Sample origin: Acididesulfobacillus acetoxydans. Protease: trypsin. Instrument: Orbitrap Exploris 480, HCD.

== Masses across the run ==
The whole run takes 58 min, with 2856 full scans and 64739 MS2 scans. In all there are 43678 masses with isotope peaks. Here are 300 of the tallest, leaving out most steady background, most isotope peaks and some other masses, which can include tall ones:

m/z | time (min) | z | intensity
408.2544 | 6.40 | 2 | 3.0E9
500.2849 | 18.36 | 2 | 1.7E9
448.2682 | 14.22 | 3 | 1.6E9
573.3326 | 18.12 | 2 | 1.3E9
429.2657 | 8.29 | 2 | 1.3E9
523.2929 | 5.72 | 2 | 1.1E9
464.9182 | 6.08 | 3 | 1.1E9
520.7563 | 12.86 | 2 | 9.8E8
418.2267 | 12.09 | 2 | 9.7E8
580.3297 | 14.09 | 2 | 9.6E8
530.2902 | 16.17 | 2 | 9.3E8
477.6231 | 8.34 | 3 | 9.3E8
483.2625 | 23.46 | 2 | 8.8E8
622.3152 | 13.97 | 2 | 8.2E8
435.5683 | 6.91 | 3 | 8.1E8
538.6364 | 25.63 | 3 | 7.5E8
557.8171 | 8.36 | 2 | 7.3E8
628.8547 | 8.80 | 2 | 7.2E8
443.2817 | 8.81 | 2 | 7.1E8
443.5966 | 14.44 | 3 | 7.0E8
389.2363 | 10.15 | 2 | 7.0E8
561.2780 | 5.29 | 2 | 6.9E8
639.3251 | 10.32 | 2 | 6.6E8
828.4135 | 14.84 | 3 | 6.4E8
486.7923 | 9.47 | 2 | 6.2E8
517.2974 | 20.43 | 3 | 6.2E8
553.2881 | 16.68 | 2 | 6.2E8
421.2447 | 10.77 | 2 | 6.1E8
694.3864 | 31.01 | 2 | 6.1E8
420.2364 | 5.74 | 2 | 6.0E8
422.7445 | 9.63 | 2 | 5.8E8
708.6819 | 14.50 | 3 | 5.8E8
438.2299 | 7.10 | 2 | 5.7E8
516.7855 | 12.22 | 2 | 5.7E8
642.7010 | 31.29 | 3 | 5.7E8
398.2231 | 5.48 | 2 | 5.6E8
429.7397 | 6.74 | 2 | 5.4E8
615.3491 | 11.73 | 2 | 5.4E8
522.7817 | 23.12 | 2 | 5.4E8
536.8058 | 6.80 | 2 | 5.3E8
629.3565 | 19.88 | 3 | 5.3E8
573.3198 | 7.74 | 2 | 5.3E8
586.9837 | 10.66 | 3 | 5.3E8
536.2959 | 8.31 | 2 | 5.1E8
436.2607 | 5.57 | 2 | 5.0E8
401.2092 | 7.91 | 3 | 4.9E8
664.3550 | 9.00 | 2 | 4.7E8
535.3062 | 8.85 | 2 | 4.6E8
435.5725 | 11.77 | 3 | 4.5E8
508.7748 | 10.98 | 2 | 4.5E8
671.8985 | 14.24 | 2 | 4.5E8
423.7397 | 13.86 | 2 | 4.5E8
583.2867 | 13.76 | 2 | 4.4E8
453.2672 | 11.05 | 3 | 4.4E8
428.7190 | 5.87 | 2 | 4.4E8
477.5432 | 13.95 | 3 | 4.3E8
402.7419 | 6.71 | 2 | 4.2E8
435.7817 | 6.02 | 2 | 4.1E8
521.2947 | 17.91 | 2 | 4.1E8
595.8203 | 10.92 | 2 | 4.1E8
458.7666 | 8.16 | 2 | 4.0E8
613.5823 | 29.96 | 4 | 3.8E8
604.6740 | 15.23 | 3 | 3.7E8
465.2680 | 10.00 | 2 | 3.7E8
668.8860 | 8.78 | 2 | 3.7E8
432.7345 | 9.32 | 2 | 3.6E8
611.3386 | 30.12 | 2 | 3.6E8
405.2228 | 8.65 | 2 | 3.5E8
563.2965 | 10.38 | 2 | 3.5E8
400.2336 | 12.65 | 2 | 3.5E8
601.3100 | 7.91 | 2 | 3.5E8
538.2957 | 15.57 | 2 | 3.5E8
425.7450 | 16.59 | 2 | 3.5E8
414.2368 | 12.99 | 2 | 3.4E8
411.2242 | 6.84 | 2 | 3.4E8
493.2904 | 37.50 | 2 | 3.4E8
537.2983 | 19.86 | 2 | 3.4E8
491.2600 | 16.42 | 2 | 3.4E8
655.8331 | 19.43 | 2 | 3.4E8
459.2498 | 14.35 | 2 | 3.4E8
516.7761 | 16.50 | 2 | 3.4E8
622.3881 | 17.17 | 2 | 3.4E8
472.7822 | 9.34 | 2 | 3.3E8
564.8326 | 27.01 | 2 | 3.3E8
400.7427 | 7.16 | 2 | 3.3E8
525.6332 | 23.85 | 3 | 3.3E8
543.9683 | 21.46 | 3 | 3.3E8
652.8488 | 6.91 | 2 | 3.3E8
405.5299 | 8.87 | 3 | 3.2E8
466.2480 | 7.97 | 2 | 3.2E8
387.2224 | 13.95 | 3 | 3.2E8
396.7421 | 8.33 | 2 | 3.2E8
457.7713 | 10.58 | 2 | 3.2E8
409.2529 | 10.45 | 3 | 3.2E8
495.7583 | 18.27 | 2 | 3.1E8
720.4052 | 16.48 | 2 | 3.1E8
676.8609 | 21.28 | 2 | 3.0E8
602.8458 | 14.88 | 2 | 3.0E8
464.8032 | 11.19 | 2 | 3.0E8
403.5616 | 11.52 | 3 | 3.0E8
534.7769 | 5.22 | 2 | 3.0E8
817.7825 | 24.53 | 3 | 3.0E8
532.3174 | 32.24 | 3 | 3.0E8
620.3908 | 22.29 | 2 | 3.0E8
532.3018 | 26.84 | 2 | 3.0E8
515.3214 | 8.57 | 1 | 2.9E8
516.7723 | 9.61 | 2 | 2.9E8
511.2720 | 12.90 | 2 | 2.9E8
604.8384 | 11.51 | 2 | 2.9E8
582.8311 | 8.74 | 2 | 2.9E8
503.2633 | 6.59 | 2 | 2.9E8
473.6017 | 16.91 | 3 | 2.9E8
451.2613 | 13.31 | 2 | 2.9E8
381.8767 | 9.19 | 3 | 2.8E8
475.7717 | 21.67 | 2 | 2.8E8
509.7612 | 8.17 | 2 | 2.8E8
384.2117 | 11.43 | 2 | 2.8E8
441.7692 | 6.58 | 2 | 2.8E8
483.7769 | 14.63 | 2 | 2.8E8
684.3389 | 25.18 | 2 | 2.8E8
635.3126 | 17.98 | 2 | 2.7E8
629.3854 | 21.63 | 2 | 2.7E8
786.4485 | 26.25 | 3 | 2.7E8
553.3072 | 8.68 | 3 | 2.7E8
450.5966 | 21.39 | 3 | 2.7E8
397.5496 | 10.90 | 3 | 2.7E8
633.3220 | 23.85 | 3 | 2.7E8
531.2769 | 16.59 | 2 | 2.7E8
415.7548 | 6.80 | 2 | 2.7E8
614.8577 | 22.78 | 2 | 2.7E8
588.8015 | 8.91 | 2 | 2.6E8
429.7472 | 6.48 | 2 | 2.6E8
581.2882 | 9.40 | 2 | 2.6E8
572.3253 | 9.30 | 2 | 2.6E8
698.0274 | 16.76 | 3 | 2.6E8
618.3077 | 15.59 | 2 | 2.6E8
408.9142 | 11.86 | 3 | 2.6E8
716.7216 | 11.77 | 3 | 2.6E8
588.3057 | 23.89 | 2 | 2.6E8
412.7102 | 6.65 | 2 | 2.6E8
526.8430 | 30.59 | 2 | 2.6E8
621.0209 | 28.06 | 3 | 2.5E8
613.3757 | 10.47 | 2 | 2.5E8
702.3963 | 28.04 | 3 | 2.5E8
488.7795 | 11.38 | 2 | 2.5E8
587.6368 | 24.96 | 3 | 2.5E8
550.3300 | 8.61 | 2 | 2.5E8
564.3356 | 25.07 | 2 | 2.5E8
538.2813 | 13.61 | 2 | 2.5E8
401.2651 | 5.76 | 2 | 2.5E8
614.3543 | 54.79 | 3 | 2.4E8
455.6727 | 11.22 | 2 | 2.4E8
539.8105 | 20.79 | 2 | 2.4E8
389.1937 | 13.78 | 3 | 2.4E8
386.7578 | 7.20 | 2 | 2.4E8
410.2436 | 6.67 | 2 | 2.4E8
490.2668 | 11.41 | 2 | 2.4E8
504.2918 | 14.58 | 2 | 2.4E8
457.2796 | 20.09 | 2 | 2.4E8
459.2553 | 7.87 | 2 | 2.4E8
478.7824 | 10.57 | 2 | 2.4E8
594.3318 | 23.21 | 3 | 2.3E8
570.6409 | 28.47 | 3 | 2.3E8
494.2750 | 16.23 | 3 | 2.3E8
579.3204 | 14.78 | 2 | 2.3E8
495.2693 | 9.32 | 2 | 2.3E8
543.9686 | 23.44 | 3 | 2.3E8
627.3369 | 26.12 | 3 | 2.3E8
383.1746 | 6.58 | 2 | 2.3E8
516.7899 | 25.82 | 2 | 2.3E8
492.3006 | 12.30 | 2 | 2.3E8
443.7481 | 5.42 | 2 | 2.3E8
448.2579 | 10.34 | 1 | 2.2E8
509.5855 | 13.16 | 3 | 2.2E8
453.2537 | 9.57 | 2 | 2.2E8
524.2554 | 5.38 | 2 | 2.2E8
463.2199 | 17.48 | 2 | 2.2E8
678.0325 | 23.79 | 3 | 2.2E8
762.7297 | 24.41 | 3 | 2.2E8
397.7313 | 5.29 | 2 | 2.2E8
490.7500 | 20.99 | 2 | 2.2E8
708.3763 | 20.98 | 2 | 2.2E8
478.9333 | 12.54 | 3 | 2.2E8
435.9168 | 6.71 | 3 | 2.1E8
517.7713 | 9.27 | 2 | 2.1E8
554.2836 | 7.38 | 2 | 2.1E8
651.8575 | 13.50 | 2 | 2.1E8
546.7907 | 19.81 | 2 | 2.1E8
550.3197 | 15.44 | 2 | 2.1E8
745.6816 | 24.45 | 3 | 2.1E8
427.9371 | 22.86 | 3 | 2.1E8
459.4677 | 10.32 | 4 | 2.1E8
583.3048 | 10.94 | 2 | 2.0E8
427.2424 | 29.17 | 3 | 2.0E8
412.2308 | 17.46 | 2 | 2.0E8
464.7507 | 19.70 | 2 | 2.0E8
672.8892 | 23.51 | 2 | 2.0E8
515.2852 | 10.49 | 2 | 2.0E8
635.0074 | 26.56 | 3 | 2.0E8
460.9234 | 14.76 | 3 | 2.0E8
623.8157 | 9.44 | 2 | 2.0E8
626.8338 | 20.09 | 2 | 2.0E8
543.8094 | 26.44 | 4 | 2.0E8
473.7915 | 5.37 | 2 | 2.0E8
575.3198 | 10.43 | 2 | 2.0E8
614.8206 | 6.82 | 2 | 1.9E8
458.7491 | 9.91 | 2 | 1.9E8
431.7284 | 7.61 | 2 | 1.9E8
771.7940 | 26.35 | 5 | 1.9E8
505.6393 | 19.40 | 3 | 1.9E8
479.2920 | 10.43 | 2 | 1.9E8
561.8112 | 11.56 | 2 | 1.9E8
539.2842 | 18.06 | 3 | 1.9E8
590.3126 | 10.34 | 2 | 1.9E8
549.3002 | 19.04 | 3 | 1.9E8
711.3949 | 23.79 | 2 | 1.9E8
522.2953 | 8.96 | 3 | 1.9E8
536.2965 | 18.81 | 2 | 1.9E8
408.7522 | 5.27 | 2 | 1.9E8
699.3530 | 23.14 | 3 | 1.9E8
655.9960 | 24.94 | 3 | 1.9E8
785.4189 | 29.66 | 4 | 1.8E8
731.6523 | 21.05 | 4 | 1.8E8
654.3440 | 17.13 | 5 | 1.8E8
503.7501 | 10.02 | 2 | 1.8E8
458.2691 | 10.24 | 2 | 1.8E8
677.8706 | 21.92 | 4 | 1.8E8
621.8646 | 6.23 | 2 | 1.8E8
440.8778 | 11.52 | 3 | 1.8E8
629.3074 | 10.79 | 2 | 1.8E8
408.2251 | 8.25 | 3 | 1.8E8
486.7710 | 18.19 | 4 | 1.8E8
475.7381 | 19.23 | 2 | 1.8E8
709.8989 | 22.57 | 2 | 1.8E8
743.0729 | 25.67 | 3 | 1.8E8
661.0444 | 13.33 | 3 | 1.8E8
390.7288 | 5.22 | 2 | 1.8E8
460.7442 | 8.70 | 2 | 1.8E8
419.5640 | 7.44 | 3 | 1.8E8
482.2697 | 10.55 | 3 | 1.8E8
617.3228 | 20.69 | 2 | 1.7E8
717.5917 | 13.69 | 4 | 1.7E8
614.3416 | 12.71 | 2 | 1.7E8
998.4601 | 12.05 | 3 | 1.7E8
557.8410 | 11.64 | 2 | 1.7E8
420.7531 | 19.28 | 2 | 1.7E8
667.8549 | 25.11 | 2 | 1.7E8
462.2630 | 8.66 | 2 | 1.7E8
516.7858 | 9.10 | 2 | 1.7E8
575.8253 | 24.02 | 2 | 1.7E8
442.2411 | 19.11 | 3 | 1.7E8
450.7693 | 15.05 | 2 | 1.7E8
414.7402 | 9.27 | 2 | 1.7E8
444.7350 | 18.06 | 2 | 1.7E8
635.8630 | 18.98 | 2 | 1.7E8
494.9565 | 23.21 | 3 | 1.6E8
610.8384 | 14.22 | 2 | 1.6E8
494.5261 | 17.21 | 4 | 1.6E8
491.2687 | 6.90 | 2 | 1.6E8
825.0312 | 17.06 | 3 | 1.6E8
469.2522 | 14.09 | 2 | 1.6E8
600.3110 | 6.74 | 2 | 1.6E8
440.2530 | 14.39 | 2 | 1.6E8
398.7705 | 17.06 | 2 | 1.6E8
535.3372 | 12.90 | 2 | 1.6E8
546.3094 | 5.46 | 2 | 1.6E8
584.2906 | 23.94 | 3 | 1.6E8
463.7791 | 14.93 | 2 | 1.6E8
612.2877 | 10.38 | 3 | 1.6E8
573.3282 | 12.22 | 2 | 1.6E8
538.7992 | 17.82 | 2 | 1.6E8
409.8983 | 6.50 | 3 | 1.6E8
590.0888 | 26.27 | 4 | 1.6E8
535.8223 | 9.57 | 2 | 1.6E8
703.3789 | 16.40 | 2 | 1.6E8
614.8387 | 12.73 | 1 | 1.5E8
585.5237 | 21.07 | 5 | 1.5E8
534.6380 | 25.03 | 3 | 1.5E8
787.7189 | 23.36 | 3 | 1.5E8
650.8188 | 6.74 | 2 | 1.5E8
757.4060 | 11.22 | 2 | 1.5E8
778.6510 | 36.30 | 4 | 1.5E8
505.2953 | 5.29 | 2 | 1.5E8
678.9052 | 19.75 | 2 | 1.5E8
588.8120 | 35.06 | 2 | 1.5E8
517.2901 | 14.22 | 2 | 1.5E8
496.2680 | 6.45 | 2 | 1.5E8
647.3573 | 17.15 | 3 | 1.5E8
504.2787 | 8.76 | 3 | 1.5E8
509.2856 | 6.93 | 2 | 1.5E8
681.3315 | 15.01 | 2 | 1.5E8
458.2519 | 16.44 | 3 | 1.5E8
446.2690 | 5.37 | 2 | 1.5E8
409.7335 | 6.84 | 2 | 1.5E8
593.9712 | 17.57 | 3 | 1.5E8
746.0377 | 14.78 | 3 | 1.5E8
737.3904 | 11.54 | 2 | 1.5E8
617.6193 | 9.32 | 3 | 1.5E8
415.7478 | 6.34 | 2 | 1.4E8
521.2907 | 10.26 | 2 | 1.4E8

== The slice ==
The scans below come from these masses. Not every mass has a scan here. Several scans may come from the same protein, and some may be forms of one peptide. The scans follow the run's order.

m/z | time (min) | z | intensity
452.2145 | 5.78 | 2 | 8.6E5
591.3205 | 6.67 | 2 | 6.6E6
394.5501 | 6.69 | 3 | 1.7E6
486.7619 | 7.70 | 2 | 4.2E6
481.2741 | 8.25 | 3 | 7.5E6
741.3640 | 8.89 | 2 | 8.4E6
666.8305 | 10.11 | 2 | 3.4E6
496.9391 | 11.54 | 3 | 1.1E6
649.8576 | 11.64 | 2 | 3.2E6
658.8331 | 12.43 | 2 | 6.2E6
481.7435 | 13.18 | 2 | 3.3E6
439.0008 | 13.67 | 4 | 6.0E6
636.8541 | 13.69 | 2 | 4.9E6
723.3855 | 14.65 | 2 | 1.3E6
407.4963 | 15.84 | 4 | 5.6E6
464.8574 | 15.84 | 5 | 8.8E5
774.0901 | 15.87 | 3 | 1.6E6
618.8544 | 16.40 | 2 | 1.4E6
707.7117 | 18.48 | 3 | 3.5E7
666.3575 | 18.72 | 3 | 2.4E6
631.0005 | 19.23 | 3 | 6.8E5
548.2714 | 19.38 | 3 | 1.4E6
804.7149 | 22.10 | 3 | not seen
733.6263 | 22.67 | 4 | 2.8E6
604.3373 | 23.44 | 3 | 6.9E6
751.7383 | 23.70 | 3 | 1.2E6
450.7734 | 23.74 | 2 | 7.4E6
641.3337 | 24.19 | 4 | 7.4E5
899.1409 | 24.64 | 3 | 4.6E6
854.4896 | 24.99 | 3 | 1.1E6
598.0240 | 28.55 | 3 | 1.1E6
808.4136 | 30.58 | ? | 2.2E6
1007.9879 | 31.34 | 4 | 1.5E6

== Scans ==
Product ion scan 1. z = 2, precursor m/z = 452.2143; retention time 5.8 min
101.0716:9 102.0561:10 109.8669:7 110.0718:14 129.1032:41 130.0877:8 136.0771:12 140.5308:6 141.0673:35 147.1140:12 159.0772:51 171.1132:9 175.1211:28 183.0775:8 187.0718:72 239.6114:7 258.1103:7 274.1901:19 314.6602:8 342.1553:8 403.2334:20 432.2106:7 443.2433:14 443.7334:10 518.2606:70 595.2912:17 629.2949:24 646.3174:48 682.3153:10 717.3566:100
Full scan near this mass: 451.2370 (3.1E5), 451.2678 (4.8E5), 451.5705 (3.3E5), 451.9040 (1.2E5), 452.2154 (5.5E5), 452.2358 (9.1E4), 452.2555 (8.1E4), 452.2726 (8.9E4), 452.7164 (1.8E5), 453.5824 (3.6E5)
Candidate: GEAQDEVR (very high)
Identified fragments: Imm-Q (101.0716), Imm-E (102.0561), a2 (159.0772), y1 (175.1211), b2 (187.0718), b3 (258.1103), y2 (274.1901), y5-H2O 2+ (314.6602), y3 (403.2334), y4 (518.2606), y5-NH3 (629.2949), y5 (646.3174), y6 (717.3566)

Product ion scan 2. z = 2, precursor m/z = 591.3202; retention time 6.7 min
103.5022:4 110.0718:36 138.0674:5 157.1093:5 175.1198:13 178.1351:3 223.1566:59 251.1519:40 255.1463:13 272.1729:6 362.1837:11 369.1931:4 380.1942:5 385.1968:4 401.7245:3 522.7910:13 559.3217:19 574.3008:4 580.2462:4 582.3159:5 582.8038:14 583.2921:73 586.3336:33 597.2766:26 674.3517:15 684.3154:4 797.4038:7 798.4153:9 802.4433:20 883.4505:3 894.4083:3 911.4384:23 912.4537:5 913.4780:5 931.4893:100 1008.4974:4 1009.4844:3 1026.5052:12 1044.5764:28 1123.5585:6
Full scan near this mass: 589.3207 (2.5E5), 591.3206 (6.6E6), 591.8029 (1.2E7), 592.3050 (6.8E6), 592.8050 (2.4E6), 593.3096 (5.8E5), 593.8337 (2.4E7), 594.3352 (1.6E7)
Candidate: HIEKDAALER (very high)
Identified fragments: Imm-H (110.0718), y1-H2O (157.1093), y1 (175.1198), a2 (223.1566), b2 (251.1519), b3-H2O (362.1837), b3 (380.1942), y7 2+ (401.7245), y9 2+ (522.7910), y5 (559.3217), parent-H2O 2+ (582.3159), parent-NH3 2+ (582.8038), y6 (674.3517), y7 (802.4433), y8-H2O (913.4780), y8 (931.4893), y9 (1044.5764)
Likely interfering peptide: RNNPDSLNPR, charge 2, m/z 591.80; its peaks: y2 (272.1729), b3 (385.1968), y5 (586.3336), b5 (597.2766), y7 (798.4153), b8 (911.4384), y8 (912.4537), b9 (1008.4974), y9 (1026.5052)

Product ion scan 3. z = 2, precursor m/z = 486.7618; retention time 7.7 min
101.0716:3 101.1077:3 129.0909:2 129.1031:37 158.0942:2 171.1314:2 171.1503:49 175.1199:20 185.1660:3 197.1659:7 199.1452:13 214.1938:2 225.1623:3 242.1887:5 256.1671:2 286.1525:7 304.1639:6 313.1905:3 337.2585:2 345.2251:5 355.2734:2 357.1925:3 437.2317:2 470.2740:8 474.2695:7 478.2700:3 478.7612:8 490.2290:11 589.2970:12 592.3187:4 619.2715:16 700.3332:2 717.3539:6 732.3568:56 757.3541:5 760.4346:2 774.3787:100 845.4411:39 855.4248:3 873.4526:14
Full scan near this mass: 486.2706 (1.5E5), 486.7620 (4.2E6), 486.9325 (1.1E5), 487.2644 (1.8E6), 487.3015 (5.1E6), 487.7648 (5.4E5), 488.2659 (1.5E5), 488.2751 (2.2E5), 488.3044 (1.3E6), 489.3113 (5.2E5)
Candidate: VVGQDEAVR (very high)
Identified fragments: Imm-Q (101.0716), y1-NH3 (158.0942), a2 (171.1503), y1 (175.1199), b2 (199.1452), b3 (256.1671), y3 (345.2251), y8 2+ (437.2317), y4 (474.2695), y5 (589.2970), y6-NH3 (700.3332), y6 (717.3539), y7-NH3 (757.3541), y7 (774.3787), y8 (873.4526)
Likely interfering peptide: KLLEGEER, charge 2, m/z 487.27; its peaks: b2 (242.1887), y2 (304.1639), b3 (355.2734), y4 (490.2290), y5 (619.2715), y6 (732.3568), y7 (845.4411)

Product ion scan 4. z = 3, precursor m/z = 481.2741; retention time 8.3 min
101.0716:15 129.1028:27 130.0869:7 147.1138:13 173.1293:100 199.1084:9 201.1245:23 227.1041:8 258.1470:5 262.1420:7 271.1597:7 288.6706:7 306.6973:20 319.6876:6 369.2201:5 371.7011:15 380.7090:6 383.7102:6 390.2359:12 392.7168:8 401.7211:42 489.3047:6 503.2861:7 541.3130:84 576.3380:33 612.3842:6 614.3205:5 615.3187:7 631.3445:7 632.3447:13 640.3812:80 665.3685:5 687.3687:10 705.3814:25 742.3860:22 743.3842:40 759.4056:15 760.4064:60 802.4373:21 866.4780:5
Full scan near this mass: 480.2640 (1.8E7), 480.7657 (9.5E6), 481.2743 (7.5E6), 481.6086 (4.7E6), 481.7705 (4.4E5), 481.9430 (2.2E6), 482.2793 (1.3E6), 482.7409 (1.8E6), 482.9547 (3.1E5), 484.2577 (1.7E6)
Candidate: IVRGDVPESVKDK (very high)
Identified fragments: y1-H2O (129.1028), y1-NH3 (130.0869), y1 (147.1138), internal PE-CO (199.1084), internal PE (227.1041), y2 (262.1420), b5 2+ (271.1597), y5 2+ (288.6706), b7 2+ (369.2201), y3 (390.2359), y7-H2O 2+ (392.7168), y7 2+ (401.7211), y4 (489.3047), b5 (541.3130), y5 (576.3380), a6 (612.3842), b6 (640.3812), y6-H2O (687.3687), y6 (705.3814), y7 (802.4373), b8 (866.4780)

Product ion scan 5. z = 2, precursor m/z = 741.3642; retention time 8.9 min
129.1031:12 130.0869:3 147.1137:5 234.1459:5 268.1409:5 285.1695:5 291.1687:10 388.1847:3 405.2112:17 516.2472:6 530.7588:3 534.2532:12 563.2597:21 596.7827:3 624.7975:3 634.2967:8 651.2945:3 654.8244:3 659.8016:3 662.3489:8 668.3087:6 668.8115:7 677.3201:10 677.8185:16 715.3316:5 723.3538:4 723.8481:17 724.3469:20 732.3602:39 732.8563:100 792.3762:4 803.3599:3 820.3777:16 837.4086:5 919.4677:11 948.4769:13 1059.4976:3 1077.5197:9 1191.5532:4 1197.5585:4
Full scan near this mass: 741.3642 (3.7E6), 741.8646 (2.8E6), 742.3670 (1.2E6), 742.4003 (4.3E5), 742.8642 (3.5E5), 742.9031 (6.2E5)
Candidate: QRYDAWKENGSK (very high)
Identified fragments: y1-H2O (129.1031), y1-NH3 (130.0869), y1 (147.1137), y2 (234.1459), b2-NH3 (268.1409), b2 (285.1695), y3 (291.1687), y4-NH3 (388.1847), y4 (405.2112), y5-H2O (516.2472), y5 (534.2532), b4 (563.2597), b10 2+ (624.7975), b5 (634.2967), b11-NH3 2+ (659.8016), y6 (662.3489), b11 2+ (668.3087), b11 2+ isotope (668.8115), parent-H2O 2+ (732.3602), parent-NH3 2+ (732.8563), b6-NH3 (803.3599), b6 (820.3777), y8 (919.4677), b7 (948.4769), b8-H2O (1059.4976), b8 (1077.5197), b9 (1191.5532), y10 (1197.5585)

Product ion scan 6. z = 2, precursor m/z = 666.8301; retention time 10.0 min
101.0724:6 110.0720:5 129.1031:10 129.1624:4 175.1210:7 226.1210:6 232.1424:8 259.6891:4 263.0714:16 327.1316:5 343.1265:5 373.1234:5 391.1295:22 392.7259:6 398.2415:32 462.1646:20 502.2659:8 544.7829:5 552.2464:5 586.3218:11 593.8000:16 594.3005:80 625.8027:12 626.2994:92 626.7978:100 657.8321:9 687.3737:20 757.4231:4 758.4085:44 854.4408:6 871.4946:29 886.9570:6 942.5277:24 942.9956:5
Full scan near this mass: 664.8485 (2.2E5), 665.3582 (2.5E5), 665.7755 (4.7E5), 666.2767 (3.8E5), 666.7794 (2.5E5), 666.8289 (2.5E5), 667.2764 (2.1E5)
Candidate: M[+15.9949]DQALATSTPGPK (very high)
Identified fragments: Imm-Q (101.0724), y1-H2O (129.1031), b2 (263.0714), b3-CH4SO (327.1316), b3-H2O (373.1234), b3 (391.1295), y4 (398.2415), b4 (462.1646), y6 (586.3218), parent-H2O 2+ (657.8321), y7 (687.3737), y8 (758.4085), y9 (871.4946), y10 (942.5277)

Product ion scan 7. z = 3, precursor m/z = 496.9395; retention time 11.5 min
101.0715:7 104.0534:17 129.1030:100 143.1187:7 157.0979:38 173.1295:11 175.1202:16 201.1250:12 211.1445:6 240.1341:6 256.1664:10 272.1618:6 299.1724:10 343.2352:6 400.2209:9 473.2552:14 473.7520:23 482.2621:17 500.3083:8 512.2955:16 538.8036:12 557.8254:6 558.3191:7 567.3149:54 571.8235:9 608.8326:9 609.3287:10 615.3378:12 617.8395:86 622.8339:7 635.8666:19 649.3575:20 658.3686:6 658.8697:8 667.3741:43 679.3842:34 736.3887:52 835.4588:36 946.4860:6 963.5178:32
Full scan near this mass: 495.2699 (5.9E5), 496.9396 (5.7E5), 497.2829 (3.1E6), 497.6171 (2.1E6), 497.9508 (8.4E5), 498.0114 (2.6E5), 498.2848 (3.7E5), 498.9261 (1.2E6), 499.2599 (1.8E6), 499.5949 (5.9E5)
Candidate: MSGVDLQGREIRK (high)
Identified fragments: Imm-Q (101.0715), Imm-M (104.0534), y1-H2O (129.1030), y8 2+ (500.3083), y9 2+ (557.8254), y11 2+ (635.8666), y12 2+ (679.3842)
Likely interfering peptide: GVVTGIQVSHSHIR, charge 3, m/z 497.28; its peaks: b2 (157.0979), y1 (175.1202), b3 (256.1664), y4 (512.2955), y5 (649.3575), y6 (736.3887), y7 (835.4588), y8 (963.5178)

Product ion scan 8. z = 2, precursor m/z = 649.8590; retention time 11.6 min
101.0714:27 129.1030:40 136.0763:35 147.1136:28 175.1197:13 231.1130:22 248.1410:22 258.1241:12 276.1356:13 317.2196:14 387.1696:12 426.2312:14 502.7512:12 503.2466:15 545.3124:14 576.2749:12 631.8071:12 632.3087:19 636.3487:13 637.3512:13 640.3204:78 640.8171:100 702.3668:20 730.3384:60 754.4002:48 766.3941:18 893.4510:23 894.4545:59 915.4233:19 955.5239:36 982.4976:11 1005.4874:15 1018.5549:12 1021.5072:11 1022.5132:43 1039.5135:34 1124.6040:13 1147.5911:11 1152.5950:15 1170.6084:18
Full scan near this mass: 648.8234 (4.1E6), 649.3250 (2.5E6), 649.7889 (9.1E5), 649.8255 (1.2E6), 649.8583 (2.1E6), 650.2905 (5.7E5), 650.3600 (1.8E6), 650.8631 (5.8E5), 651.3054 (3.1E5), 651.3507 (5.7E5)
Candidate: KGGTPLVVAEGDR (high)
Identified fragments: y1 (175.1197), y9 (955.5239), b12 (1124.6040), y12-H2O (1152.5950), y12 (1170.6084)

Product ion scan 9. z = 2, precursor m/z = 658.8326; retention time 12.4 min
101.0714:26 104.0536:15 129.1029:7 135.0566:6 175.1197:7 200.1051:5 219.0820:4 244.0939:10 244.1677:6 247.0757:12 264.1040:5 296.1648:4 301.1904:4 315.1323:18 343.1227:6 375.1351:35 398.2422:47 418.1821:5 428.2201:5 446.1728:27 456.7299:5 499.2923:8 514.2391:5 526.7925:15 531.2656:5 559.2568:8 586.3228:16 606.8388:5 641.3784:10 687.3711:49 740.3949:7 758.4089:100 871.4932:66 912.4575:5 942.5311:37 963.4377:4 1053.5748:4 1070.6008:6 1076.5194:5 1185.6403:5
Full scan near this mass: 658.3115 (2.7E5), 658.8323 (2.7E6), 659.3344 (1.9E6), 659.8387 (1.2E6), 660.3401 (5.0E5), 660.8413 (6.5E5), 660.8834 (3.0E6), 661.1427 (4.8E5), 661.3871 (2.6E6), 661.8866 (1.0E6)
Against scan 6, this peptide measures about 16.00 Da lighter. Shared peaks include scan 6's y4, y6, y7, y8, y9 and y10. Shifted by that mass: that scan's b2 to 247.0757, b3 to 375.1351, b4 to 446.1728.
Candidate: MDQALATSTPGPK (very high)
Identified fragments: Imm-Q (101.0714), Imm-M (104.0536), y1-H2O (129.1029), internal QA (200.1051), a2 (219.0820), internal DQ (244.0939), y2 (244.1677), b2 (247.0757), y3 (301.1904), internal DQA (315.1323), b3 (375.1351), y4 (398.2422), b4 (446.1728), y5 (499.2923), y11-H2O 2+ (526.7925), a5 (531.2656), b5 (559.2568), y6 (586.3228), y7 (687.3711), y8-H2O (740.3949), y8 (758.4089), y9 (871.4932), y10 (942.5311)

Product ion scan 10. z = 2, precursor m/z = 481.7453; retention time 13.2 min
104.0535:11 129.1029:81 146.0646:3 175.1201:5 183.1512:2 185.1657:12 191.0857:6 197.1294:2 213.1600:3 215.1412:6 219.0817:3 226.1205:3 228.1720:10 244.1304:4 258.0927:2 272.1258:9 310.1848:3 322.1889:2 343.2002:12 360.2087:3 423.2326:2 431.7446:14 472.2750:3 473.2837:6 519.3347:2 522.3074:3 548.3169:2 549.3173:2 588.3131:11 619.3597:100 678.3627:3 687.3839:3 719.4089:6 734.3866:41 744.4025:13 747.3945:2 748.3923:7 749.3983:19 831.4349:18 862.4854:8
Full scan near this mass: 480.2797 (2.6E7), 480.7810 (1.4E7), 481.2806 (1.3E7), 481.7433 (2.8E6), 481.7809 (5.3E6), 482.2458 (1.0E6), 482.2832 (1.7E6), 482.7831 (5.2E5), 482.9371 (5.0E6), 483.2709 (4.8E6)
Candidate: MSGVDLQGR (very high)
Identified fragments: Imm-M (104.0535), y1 (175.1201), a2 (191.0857), b2 (219.0817), b3-H2O (258.0927), y4 (473.2837), y5 (588.3131), y6 (687.3839), y7 (744.4025), y8 (831.4349)

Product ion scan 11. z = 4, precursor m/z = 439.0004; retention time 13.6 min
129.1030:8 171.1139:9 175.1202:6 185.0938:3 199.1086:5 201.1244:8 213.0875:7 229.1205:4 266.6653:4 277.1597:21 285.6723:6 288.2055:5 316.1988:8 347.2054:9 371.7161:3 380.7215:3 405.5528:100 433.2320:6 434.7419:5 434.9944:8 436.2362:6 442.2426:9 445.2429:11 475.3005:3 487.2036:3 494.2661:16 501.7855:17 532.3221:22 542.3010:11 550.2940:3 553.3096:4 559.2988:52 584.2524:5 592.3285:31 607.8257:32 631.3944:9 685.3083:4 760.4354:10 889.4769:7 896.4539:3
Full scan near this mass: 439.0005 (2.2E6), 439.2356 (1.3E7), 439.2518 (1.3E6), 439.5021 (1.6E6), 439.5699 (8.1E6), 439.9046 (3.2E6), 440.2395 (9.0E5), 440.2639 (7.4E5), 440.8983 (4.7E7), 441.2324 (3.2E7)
Candidate: KGRLDPVIGRDEEIR (high)
Identified fragments: y1 (175.1202), b5-NH3 2+ (277.1597), b5 2+ (285.6723), y2 (288.2055), parent-NH3 4+ (434.7419), parent-NH3 4+ isotope (434.9944), internal GRLD (442.2426), internal DEEI (487.2036), y8 2+ (494.2661), y14 3+ (542.3010), b5-NH3 (553.3096), y10 2+ (592.3285)
Likely interfering peptide: TPDLEEVGKTAR, charge 3, m/z 439.24; its peaks: b2 (199.1086), y3 (347.2054), y4 (475.3005), y5 (532.3221), y6 (631.3944), b6 (685.3083), y7 (760.4354), y8 (889.4769)

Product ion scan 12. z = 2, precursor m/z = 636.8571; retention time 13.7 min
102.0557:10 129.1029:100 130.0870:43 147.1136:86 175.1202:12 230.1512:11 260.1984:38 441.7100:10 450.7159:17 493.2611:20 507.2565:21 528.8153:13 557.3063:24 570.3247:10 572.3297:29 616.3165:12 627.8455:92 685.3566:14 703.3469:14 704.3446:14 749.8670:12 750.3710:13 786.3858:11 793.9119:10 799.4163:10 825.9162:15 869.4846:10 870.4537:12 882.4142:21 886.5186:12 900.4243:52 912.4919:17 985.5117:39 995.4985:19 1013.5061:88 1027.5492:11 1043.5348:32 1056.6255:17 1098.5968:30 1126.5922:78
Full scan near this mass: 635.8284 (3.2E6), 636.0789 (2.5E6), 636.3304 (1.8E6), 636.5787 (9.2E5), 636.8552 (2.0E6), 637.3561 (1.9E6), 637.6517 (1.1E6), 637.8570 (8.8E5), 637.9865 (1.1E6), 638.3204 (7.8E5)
Candidate: ESGLNRENLLK (very high)
Identified fragments: a1 (102.0557), y1-H2O (129.1029), y1-NH3 (130.0870), y1 (147.1136), y2 (260.1984), b8-H2O 2+ (441.7100), b8 2+ (450.7159), b9 2+ (507.2565), y9 2+ (528.8153), y10 2+ (572.3297), parent-H2O 2+ (627.8455), b7 (786.3858), y7-NH3 (869.4846), b8-H2O (882.4142), y7 (886.5186), b8 (900.4243), a9 (985.5117), b9-H2O (995.4985), b9 (1013.5061), y9 (1056.6255), a10 (1098.5968), b10 (1126.5922)

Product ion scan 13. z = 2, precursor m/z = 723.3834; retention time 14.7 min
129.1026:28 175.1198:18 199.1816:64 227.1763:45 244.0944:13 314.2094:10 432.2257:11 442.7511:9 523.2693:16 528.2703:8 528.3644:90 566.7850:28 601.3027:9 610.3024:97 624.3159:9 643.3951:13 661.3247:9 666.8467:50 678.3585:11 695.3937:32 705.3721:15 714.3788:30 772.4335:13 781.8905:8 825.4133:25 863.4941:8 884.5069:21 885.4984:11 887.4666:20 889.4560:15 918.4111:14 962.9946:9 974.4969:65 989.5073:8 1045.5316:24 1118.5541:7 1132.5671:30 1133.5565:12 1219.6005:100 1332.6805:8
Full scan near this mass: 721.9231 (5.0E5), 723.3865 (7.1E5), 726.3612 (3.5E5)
Candidate: LISSTYYIKDDK (high)
Identified fragments: y1-H2O (129.1026), a2 (199.1816), b2 (227.1763), b3 (314.2094), y8 2+ (523.2693), y9 2+ (566.7850), y10-H2O 2+ (601.3027), y10 2+ (610.3024), y11 2+ (666.8467), parent-H2O 2+ (714.3788), y8 (1045.5316), y9 (1132.5671), y10 (1219.6005), y11 (1332.6805)

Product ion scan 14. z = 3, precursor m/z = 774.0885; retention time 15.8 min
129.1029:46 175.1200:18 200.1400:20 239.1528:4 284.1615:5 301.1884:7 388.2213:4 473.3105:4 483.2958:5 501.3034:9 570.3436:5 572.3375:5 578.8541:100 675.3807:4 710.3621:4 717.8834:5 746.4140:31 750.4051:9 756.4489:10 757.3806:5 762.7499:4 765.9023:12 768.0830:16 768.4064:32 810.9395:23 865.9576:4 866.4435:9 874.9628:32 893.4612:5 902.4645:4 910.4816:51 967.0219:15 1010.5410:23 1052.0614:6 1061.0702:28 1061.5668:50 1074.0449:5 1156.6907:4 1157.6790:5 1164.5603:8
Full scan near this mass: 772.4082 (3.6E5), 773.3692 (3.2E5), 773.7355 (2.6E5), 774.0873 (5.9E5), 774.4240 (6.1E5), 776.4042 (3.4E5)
Candidate: AKTSLAQEGYDPVYGARPLKR (very high)
Identified fragments: y1 (175.1200), b2 (200.1400), b3-NH3 (284.1615), b3 (301.1884), b4 (388.2213), a5 (473.3105), b5-H2O (483.2958), b5 (501.3034), y10-NH3 2+ (570.3436), b6 (572.3375), y10 2+ (578.8541), y13 2+ (746.4140), y20 3+ (750.4051), parent-H2O 3+ (768.0830), parent-NH3 3+ (768.4064), y14 2+ (810.9395), y15-H2O 2+ (865.9576), y15-NH3 2+ (866.4435), y15 2+ (874.9628), y16 2+ (910.4816), y17 2+ (967.0219), y18 2+ (1010.5410), y19-H2O 2+ (1052.0614), y19 2+ (1061.0702), y19 2+ isotope (1061.5668), y10 (1156.6907), b11 (1164.5603)

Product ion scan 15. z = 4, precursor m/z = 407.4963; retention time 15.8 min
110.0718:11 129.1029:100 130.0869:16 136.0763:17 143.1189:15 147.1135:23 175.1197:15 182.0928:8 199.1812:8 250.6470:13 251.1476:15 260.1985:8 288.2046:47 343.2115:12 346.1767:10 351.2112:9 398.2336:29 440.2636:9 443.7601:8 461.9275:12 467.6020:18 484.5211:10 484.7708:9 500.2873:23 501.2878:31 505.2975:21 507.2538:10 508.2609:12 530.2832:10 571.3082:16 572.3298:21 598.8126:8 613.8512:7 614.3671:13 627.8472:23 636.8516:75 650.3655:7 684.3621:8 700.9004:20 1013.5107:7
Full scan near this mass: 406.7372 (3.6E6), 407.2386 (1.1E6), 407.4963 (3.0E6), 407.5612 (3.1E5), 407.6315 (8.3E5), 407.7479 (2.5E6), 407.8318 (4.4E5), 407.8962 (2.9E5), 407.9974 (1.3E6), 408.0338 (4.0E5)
Relative to scan 12, this peptide measures about 354.26 Da heavier. Shared peaks include scan 12's y1, y2 and y10 2+. Shifted by that mass, divided by the ion's charge: scan 12's b8 2+ to 627.8472 (b11 2+ here).
Candidate: ILKESGLNRENLLK (very high)
Identified fragments: y1-H2O (129.1029), y1-NH3 (130.0869), y1 (147.1135), a2 (199.1812), y2 (260.1985), y7 2+ (443.7601), y12 3+ (467.6020), y13 3+ (505.2975), y10 2+ (572.3298), b11 2+ (627.8472), y11 2+ (636.8516), y12 2+ (700.9004)

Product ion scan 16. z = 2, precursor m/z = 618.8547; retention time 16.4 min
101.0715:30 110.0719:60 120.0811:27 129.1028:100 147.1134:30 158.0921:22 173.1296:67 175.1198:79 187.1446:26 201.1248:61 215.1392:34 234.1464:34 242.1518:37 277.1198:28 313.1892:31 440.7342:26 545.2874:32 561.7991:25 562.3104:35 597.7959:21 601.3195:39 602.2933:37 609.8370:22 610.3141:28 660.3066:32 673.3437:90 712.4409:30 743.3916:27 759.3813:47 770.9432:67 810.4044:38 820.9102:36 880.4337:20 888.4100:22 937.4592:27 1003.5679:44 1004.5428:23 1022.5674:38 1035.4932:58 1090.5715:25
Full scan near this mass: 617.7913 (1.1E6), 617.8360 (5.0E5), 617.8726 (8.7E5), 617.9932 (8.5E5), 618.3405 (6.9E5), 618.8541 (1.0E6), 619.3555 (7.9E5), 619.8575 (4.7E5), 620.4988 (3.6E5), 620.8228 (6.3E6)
Candidate: LTLIRDYQSK (very high)
Identified fragments: Imm-Q (101.0715), y1-H2O (129.1028), y1 (147.1134), a2 (187.1446), b2 (215.1392), y2 (234.1464), y9 2+ (562.3104), parent-H2O 2+ (609.8370), b6 (712.4409), b8 (1003.5679), y8-H2O (1004.5428), y8 (1022.5674)

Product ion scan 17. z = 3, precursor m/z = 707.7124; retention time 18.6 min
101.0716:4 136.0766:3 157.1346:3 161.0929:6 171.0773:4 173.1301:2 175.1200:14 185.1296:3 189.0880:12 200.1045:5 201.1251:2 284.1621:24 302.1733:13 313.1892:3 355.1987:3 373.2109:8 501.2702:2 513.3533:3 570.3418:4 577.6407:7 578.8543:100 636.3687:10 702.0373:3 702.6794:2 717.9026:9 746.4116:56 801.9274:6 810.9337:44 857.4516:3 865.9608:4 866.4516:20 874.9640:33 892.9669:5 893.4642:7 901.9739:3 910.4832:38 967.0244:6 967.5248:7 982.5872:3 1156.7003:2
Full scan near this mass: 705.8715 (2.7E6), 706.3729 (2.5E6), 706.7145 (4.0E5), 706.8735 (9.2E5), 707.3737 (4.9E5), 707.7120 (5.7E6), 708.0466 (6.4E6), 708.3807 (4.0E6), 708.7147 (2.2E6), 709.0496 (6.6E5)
Relative to scan 14, the neutral mass is about 199.13 Da lighter. The peaks in common include that scan's y1, y10, y10 2+, y13 2+, y14 2+, y15 2+, y16 2+ and y17 2+. Shifted by that mass: that scan's b4 to 189.0880 (b2 here), b5 to 302.1733 (b3 here), b6 to 373.2109 (b4 here).
Candidate: TSLAQEGYDPVYGARPLKR (very high)
Identified fragments: Imm-Q (101.0716), Imm-Y (136.0766), internal LA-CO (157.1346), a2 (161.0929), b2-H2O (171.0773), internal SL-CO (173.1301), y1 (175.1200), internal LA (185.1296), b2 (189.0880), internal AQ (200.1045), internal SL (201.1251), b3-H2O (284.1621), b3 (302.1733), internal LAQ (313.1892), b4-H2O (355.1987), b4 (373.2109), b5 (501.2702), y4 (513.3533), y10-NH3 2+ (570.3418), y10 2+ (578.8543), y11 2+ (636.3687), parent-NH3 3+ (702.0373), y12 2+ (717.9026), y13 2+ (746.4116), y14-H2O 2+ (801.9274), y14 2+ (810.9337), y15-H2O 2+ (865.9608), y15-NH3 2+ (866.4516), y15 2+ (874.9640), y16-NH3 2+ (901.9739), y16 2+ (910.4832), y17 2+ (967.0244), y17 2+ isotope (967.5248), y10 (1156.7003)

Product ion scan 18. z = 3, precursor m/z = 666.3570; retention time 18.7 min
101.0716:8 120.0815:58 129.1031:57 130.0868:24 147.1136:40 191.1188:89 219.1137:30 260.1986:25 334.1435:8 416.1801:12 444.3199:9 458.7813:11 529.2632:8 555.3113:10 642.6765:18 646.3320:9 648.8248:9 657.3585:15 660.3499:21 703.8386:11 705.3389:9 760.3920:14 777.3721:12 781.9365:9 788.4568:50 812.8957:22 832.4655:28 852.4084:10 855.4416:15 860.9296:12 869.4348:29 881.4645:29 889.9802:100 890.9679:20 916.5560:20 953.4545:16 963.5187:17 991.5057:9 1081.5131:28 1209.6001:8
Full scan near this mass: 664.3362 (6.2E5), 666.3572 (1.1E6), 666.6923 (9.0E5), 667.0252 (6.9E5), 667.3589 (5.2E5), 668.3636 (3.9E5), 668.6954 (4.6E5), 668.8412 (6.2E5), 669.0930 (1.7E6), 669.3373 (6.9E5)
Candidate: AFDTNRFTQKSQEAIIK (very high)
Identified fragments: Imm-Q (101.0716), Imm-F (120.0815), y1-H2O (129.1031), y1-NH3 (130.0868), y1 (147.1136), a2 (191.1188), b2 (219.1137), y2 (260.1986), b3 (334.1435), internal SQEA (416.1801), y4 (444.3199), y8 2+ (458.7813), y14 3+ (555.3113), y16 3+ (642.6765), b11 2+ (648.8248), parent-H2O 3+ (660.3499), b12-H2O 2+ (703.8386), b6 (705.3389), b13 2+ (777.3721), y13 2+ (781.9365), y7 (788.4568), b14 2+ (812.8957), y14 2+ (832.4655), b7 (852.4084), b15-NH3 2+ (860.9296), b15 2+ (869.4348), y15-NH3 2+ (881.4645), y15 2+ (889.9802), y8 (916.5560), b8 (953.4545), y16 2+ (963.5187), b9 (1081.5131), b10 (1209.6001)

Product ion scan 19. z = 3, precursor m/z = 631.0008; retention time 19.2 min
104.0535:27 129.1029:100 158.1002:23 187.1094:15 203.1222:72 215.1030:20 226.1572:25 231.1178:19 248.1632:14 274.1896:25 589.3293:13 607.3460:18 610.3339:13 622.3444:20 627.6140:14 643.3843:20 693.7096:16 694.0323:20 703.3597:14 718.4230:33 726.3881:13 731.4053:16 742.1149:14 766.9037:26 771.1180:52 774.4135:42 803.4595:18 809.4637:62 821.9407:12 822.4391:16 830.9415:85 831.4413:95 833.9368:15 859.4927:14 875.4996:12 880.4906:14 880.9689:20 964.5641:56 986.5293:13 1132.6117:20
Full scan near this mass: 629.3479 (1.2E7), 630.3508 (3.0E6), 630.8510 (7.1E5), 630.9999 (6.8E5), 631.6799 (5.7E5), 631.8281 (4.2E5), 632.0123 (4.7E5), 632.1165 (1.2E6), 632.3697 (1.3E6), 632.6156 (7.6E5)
Candidate: MVGATTLDEYRKHIEK (low)
Identified fragments: Imm-M (104.0535), y1-H2O (129.1029), a2 (203.1222), b2 (231.1178), y12 2+ (766.9037), y14-H2O 2+ (821.9407), y14-NH3 2+ (822.4391), y14 2+ (830.9415), y14 2+ isotope (831.4413)

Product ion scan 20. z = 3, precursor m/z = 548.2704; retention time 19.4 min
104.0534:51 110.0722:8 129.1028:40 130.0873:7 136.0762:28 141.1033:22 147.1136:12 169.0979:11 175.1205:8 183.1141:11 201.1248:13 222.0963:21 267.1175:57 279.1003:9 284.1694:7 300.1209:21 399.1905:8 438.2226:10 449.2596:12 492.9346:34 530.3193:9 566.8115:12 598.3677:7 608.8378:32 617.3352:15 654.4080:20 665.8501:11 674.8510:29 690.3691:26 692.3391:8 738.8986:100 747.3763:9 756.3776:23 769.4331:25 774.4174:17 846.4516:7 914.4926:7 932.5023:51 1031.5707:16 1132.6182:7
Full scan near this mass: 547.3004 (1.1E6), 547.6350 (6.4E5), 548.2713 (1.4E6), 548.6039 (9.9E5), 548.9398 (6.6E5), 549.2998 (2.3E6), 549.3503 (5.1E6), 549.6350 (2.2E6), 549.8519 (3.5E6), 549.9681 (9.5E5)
Candidate: MYDTTVYDTLRHK (very high)
Identified fragments: Imm-M (104.0534), Imm-H (110.0722), y1-H2O (129.1028), y1-NH3 (130.0873), Imm-Y (136.0762), y1 (147.1136), internal TV-H2O (183.1141), internal TV (201.1248), a2 (267.1175), internal YD (279.1003), y2 (284.1694), y9 2+ (566.8115), y10 2+ (617.3352), y5 (654.4080), y11-H2O 2+ (665.8501), y11 2+ (674.8510), y12-H2O 2+ (747.3763), y12 2+ (756.3776), y6 (769.4331), y7-H2O (914.4926), y7 (932.5023), y8 (1031.5707), y9 (1132.6182)

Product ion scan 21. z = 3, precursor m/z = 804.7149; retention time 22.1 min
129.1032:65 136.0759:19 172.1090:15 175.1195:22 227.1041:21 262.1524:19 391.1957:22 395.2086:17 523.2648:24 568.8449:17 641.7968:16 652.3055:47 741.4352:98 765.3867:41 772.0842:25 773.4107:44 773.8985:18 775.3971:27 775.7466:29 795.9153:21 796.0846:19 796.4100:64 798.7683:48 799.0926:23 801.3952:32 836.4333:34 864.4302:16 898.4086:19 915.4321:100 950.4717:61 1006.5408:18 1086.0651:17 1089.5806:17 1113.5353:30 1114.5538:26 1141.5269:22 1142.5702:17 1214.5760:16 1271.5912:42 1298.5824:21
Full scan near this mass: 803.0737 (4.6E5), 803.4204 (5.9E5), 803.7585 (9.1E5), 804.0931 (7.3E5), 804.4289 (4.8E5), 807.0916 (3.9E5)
Candidate: GSQRVTGDNPEGTYNALEQYGR (very high)
Identified fragments: Imm-Y (136.0759), y1 (175.1195), internal PE (227.1041), y3 (395.2086), y4 (523.2648), b13-NH3 2+ (641.7968), y5 (652.3055), y6 (765.3867), b8 (801.3952), y7 (836.4333), b9-NH3 (898.4086), b9 (915.4321), y8 (950.4717), y9 (1113.5353), b11 (1141.5269), y10 (1214.5760), y11 (1271.5912)

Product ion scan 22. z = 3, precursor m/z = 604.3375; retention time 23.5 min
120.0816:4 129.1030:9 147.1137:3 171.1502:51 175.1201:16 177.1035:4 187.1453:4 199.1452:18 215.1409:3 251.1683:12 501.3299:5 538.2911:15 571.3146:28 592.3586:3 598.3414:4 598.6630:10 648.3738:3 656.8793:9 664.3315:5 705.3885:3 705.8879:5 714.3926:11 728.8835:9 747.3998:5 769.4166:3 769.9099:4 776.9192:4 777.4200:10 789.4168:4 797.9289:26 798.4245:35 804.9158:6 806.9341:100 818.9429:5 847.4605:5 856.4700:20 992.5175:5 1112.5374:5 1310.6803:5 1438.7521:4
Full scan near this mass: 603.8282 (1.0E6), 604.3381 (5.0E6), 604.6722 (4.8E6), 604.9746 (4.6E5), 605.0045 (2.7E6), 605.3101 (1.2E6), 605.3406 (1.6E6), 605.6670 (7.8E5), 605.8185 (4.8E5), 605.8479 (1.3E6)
Relative to scan 3, this peptide measures about 838.48 Da heavier. Shared peaks include that scan's b2 and y1. Shifted by that mass, divided by the ion's charge: scan 3's y8 2+ to 856.4700 (y16 2+ here).
Candidate: VVGQDEAVRAVADAVRR (high)
Identified fragments: a2 (171.1502), y1 (175.1201), b2 (199.1452), y4 2+ (251.1683), y4 (501.3299), y15 3+ (538.2911), y16 3+ (571.3146), y11 2+ (592.3586), parent-NH3 3+ (598.6630), y12 2+ (656.8793), y13-H2O 2+ (705.3885), y13-H2O 2+ isotope (705.8879), y13 2+ (714.3926), y14-H2O 2+ (769.4166), y14-NH3 2+ (769.9099), y15-H2O 2+ (797.9289), y15-NH3 2+ (798.4245), y15 2+ (806.9341), b16 2+ (818.9429), y16-H2O 2+ (847.4605), y16 2+ (856.4700), b13 (1310.6803)

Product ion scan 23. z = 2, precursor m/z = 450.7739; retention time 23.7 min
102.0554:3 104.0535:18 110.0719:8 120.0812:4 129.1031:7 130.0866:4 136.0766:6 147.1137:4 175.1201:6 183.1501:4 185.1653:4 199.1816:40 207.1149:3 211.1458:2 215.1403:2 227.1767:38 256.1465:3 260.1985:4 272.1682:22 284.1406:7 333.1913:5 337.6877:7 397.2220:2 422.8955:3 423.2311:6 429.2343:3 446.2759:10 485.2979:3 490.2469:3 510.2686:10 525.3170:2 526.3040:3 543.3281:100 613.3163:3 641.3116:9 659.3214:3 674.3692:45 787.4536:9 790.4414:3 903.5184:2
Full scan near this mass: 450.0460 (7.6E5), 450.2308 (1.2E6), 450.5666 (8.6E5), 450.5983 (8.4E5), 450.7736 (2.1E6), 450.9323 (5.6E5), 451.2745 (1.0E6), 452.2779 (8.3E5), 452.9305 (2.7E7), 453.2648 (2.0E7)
Candidate: LLMPLASR (very high)
Identified fragments: Imm-M (104.0535), y1 (175.1201), internal PL-CO (183.1501), a2 (199.1816), internal PL (211.1458), b2 (227.1767), y5 2+ (272.1682), y3 (333.1913), y6 2+ (337.6877), y4 (446.2759), y5-H2O (525.3170), y5-NH3 (526.3040), y5 (543.3281), y6 (674.3692), y7 (787.4536)

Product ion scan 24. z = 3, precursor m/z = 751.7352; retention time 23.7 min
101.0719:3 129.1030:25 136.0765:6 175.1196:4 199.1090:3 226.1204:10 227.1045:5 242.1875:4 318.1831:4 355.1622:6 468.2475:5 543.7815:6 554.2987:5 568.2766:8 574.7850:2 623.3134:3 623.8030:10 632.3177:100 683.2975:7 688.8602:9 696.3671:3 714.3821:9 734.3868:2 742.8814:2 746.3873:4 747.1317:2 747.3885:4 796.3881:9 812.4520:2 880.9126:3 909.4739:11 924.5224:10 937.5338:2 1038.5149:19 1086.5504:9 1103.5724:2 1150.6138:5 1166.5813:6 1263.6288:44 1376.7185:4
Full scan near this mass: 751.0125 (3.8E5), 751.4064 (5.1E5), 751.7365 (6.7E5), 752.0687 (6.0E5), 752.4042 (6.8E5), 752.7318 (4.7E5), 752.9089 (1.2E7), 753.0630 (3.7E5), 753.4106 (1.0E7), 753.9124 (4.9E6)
Candidate: VKDIIENYQPEPLPQDVQK (low)
Identified fragments: Imm-Q (101.0719), y1-H2O (129.1030), Imm-Y (136.0765), b9-NH3 2+ (543.7815), y6-H2O (696.3671), y6 (714.3821), b7 (812.4520), y8 (924.5224), b9-NH3 (1086.5504), b9 (1103.5724), y10 (1150.6138)

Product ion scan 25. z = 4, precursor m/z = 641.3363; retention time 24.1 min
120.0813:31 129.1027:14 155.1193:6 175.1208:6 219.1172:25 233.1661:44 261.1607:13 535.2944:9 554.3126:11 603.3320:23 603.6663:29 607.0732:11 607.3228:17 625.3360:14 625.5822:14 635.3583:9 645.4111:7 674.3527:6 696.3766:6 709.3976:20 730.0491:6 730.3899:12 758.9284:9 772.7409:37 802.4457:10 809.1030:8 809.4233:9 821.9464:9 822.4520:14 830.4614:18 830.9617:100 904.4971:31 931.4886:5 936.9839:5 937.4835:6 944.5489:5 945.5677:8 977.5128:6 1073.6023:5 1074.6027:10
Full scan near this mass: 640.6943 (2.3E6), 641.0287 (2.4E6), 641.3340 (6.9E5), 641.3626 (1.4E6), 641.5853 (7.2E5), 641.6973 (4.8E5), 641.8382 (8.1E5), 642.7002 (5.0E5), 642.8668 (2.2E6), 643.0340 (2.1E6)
Compared with scan 2, the neutral mass is about 1380.69 Da heavier. Recurring here: that scan's y1, y6, y7 and y8.
Candidate: M[+15.9949]VGATTLDEYRKHIEKDAALER (high)
Identified fragments: y1 (175.1208), a2 (219.1172), parent-CH4SO 4+ (625.3360), parent-CH4SO 4+ isotope (625.5822), y6 (674.3527), y17 3+ (696.3766), y18 3+ (730.0491), y18 3+ isotope (730.3899), y20 3+ (772.7409), y7 (802.4457), y8 (931.4886), y15 2+ (936.9839), y15 2+ isotope (937.4835)

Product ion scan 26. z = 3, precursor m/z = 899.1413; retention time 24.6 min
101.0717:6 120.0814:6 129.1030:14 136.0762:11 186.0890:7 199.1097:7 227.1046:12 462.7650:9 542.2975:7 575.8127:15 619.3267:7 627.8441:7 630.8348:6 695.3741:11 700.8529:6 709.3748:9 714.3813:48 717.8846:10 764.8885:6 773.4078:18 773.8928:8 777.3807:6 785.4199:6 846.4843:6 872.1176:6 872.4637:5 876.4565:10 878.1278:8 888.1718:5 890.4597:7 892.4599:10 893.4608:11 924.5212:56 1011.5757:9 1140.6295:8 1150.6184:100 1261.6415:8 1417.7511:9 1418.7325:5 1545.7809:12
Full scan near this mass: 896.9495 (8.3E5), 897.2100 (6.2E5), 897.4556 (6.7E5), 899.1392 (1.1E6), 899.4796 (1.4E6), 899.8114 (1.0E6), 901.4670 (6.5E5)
Candidate: ANEKVKDIIENYQPEPLPQDVQK (high)
Identified fragments: Imm-Q (101.0717), y1-H2O (129.1030), Imm-Y (136.0762), b2 (186.0890), internal PE-CO (199.1097), internal PE (227.1046), y8 2+ (462.7650), b5 (542.2975), y10 2+ (575.8127), b11-NH3 2+ (619.3267), b11 2+ (627.8441), y11-H2O 2+ (630.8348), b12-NH3 2+ (700.8529), b12 2+ (709.3748), y6 (714.3813), b13-NH3 2+ (764.8885), b13 2+ (773.4078), b7 (785.4199), y15-H2O 2+ (890.4597), parent-NH3 3+ (893.4608), y8 (924.5212), b10 (1140.6295), y10 (1150.6184), y11-NH3 (1261.6415), b12 (1417.7511)

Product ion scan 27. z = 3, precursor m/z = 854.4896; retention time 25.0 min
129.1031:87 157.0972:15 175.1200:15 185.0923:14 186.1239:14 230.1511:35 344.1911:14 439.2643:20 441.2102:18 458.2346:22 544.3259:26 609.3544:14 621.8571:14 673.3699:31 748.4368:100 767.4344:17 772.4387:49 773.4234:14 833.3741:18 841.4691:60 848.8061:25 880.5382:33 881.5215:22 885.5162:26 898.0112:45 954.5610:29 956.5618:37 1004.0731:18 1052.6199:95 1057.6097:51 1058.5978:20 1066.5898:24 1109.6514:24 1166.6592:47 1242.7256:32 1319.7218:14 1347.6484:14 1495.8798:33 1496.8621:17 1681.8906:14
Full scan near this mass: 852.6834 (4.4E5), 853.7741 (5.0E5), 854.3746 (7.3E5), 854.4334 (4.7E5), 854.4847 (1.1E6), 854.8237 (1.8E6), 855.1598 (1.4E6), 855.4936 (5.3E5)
Candidate: TKNNPVLIGEPGVGKTAIVEGLAQR (very high)
Identified fragments: internal GV-CO (129.1031), internal GV (157.0972), y1 (175.1200), internal GK (186.1239), b2 (230.1511), b3 (344.1911), b4-NH3 (441.2102), b4 (458.2346), y5 (544.3259), y12 2+ (621.8571), y6 (673.3699), y15 2+ (748.4368), b7 (767.4344), y7 (772.4387), y17 2+ (841.4691), parent-NH3 3+ (848.8061), b8 (880.5382), y8 (885.5162), y18 2+ (898.0112), y19 2+ (954.5610), y9 (956.5618), y20 2+ (1004.0731), y21 2+ (1052.6199), y10 (1057.6097), b10 (1066.5898), y22 2+ (1109.6514), y23 2+ (1166.6592), y12 (1242.7256), b13 (1319.7218), y15 (1495.8798), y17 (1681.8906)

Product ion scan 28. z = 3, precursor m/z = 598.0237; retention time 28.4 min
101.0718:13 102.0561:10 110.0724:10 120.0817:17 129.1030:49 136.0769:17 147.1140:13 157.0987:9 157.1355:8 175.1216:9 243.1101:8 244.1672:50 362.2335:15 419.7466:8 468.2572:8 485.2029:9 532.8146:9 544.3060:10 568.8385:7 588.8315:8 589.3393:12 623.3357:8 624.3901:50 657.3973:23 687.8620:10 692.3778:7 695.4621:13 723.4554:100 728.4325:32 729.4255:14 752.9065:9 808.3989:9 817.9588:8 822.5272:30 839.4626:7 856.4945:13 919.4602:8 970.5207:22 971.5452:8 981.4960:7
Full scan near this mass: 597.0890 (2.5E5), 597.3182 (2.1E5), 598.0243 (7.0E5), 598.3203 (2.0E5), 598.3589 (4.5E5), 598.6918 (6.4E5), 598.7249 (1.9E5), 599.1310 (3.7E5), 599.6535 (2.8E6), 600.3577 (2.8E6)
Candidate: VRIPSAVVNQALNSVPK (very high)
Identified fragments: Imm-Q (101.0718), b2-NH3 2+ (120.0817), y1-H2O (129.1030), y1 (147.1140), internal NQ (243.1101), y2 (244.1672), b7 2+ (362.2335), y8-H2O 2+ (419.7466), b10 2+ (532.8146), y5 (544.3060), b6 (624.3901), y6 (657.3973), a7 (695.4621), b7 (723.4554), y7 (728.4325), b8 (822.5272), y8-NH3 (839.4626), y8 (856.4945), y9 (970.5207)

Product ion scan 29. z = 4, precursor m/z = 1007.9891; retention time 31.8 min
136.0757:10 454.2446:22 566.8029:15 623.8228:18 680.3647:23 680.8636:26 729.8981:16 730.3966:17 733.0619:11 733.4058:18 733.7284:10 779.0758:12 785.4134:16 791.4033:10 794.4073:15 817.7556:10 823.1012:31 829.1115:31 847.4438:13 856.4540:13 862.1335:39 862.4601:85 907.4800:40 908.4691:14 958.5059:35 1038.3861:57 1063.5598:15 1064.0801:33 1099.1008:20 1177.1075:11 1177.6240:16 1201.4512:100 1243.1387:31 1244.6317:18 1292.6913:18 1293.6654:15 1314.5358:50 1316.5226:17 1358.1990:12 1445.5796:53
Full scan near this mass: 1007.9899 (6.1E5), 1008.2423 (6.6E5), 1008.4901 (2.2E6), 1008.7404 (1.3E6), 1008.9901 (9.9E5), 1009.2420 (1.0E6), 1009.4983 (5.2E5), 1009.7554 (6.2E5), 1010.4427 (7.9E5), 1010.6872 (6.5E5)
Candidate: no reliable match

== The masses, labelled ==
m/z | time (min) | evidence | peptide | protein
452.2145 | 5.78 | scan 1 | GEAQDEVR | clpB
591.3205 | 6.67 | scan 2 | HIEKDAALER | clpB
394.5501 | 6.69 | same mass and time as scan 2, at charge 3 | HIEKDAALER | clpB
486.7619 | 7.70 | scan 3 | VVGQDEAVR | clpB
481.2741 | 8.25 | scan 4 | IVRGDVPESVKDK | clpB
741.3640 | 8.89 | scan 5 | QRYDAWKENGSK | Trimethylamine methyltransferase MttB (A0A8S0Y2C3)
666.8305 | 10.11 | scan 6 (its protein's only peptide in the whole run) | M[+15.9949]DQALATSTPGPK | Chromate transporter, chromate ion transporter (A0A8S0WYH8) (rests on one peptide)
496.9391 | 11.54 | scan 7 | MSGVDLQGREIRK | kdpB
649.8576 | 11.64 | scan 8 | KGGTPLVVAEGDR | kdpB
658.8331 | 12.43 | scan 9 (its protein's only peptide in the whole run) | MDQALATSTPGPK | Chromate transporter, chromate ion transporter (A0A8S0WYH8) (rests on one peptide)
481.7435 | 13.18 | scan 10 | MSGVDLQGR | kdpB
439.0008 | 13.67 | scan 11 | KGRLDPVIGRDEEIR | clpB
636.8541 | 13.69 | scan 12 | ESGLNRENLLK | clpB
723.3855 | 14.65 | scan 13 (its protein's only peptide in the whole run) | LISSTYYIKDDK | Dna-binding yheo uncharacterized bacteria similar hi0575 containing transcription regulator helix-turn-helix (A0A8S0W668) (rests on one peptide)
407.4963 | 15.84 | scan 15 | ILKESGLNRENLLK | clpB
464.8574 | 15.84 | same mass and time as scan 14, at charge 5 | AKTSLAQEGYDPVYGARPLKR | clpB
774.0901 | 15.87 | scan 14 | AKTSLAQEGYDPVYGARPLKR | clpB
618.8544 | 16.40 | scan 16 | LTLIRDYQSK | kdpB
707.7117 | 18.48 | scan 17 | TSLAQEGYDPVYGARPLKR | clpB
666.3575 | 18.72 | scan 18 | AFDTNRFTQKSQEAIIK | clpB
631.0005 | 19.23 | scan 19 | MVGATTLDEYRKHIEK (uncertain) | clpB, if the peptide is right
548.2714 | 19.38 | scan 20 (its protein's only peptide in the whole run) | MYDTTVYDTLRHK | Heavy-metal chelation domain protein (A0A8S0W6L2) (rests on one peptide)
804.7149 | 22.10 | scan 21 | GSQRVTGDNPEGTYNALEQYGR | clpB
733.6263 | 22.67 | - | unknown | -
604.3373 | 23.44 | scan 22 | VVGQDEAVRAVADAVRR | clpB
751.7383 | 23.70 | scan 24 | VKDIIENYQPEPLPQDVQK (uncertain) | Trimethylamine methyltransferase MttB (A0A8S0Y2C3), if the peptide is right
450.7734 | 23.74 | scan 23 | LLMPLASR | S-adenosyl-L-methionine-dependent methyltransferase (A0A8S0XZ05)
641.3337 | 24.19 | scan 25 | M[+15.9949]VGATTLDEYRKHIEKDAALER | clpB
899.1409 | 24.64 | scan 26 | ANEKVKDIIENYQPEPLPQDVQK | Trimethylamine methyltransferase MttB (A0A8S0Y2C3)
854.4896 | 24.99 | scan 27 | TKNNPVLIGEPGVGKTAIVEGLAQR | clpB
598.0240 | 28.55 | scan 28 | VRIPSAVVNQALNSVPK | Trimethylamine methyltransferase MttB (A0A8S0Y2C3)
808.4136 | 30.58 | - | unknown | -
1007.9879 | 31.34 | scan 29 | unknown | -

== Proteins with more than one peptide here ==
- Scans 1, 2, 3, 4, 11, 12, 14, 15, 17, 18, 21, 22, 25 and 27: 14 peptides of Chaperone protein ClpB (clpB, A0A8S0WGE1). These scans cover residues 2-18, 128-141, 148-169, 177-191, 201-238, 312-333, 573-589, 735-742 and 803-823 of its 865 residues. Scan 19 may belong here too.
- Scans 5, 26 and 28: 3 peptides of Trimethylamine methyltransferase MttB (DEACI_1268, A0A8S0Y2C3). These scans cover residues 62-78, 432-443 and 449-471 of its 485 residues. Scan 24 may belong here too.
- Scans 7, 8, 10 and 16: 4 peptides of Potassium-transporting ATPase ATP-binding subunit (kdpB, A0A8S0WQ34). These scans cover residues 377-389, 420-432 and 494-503 of its 676 residues.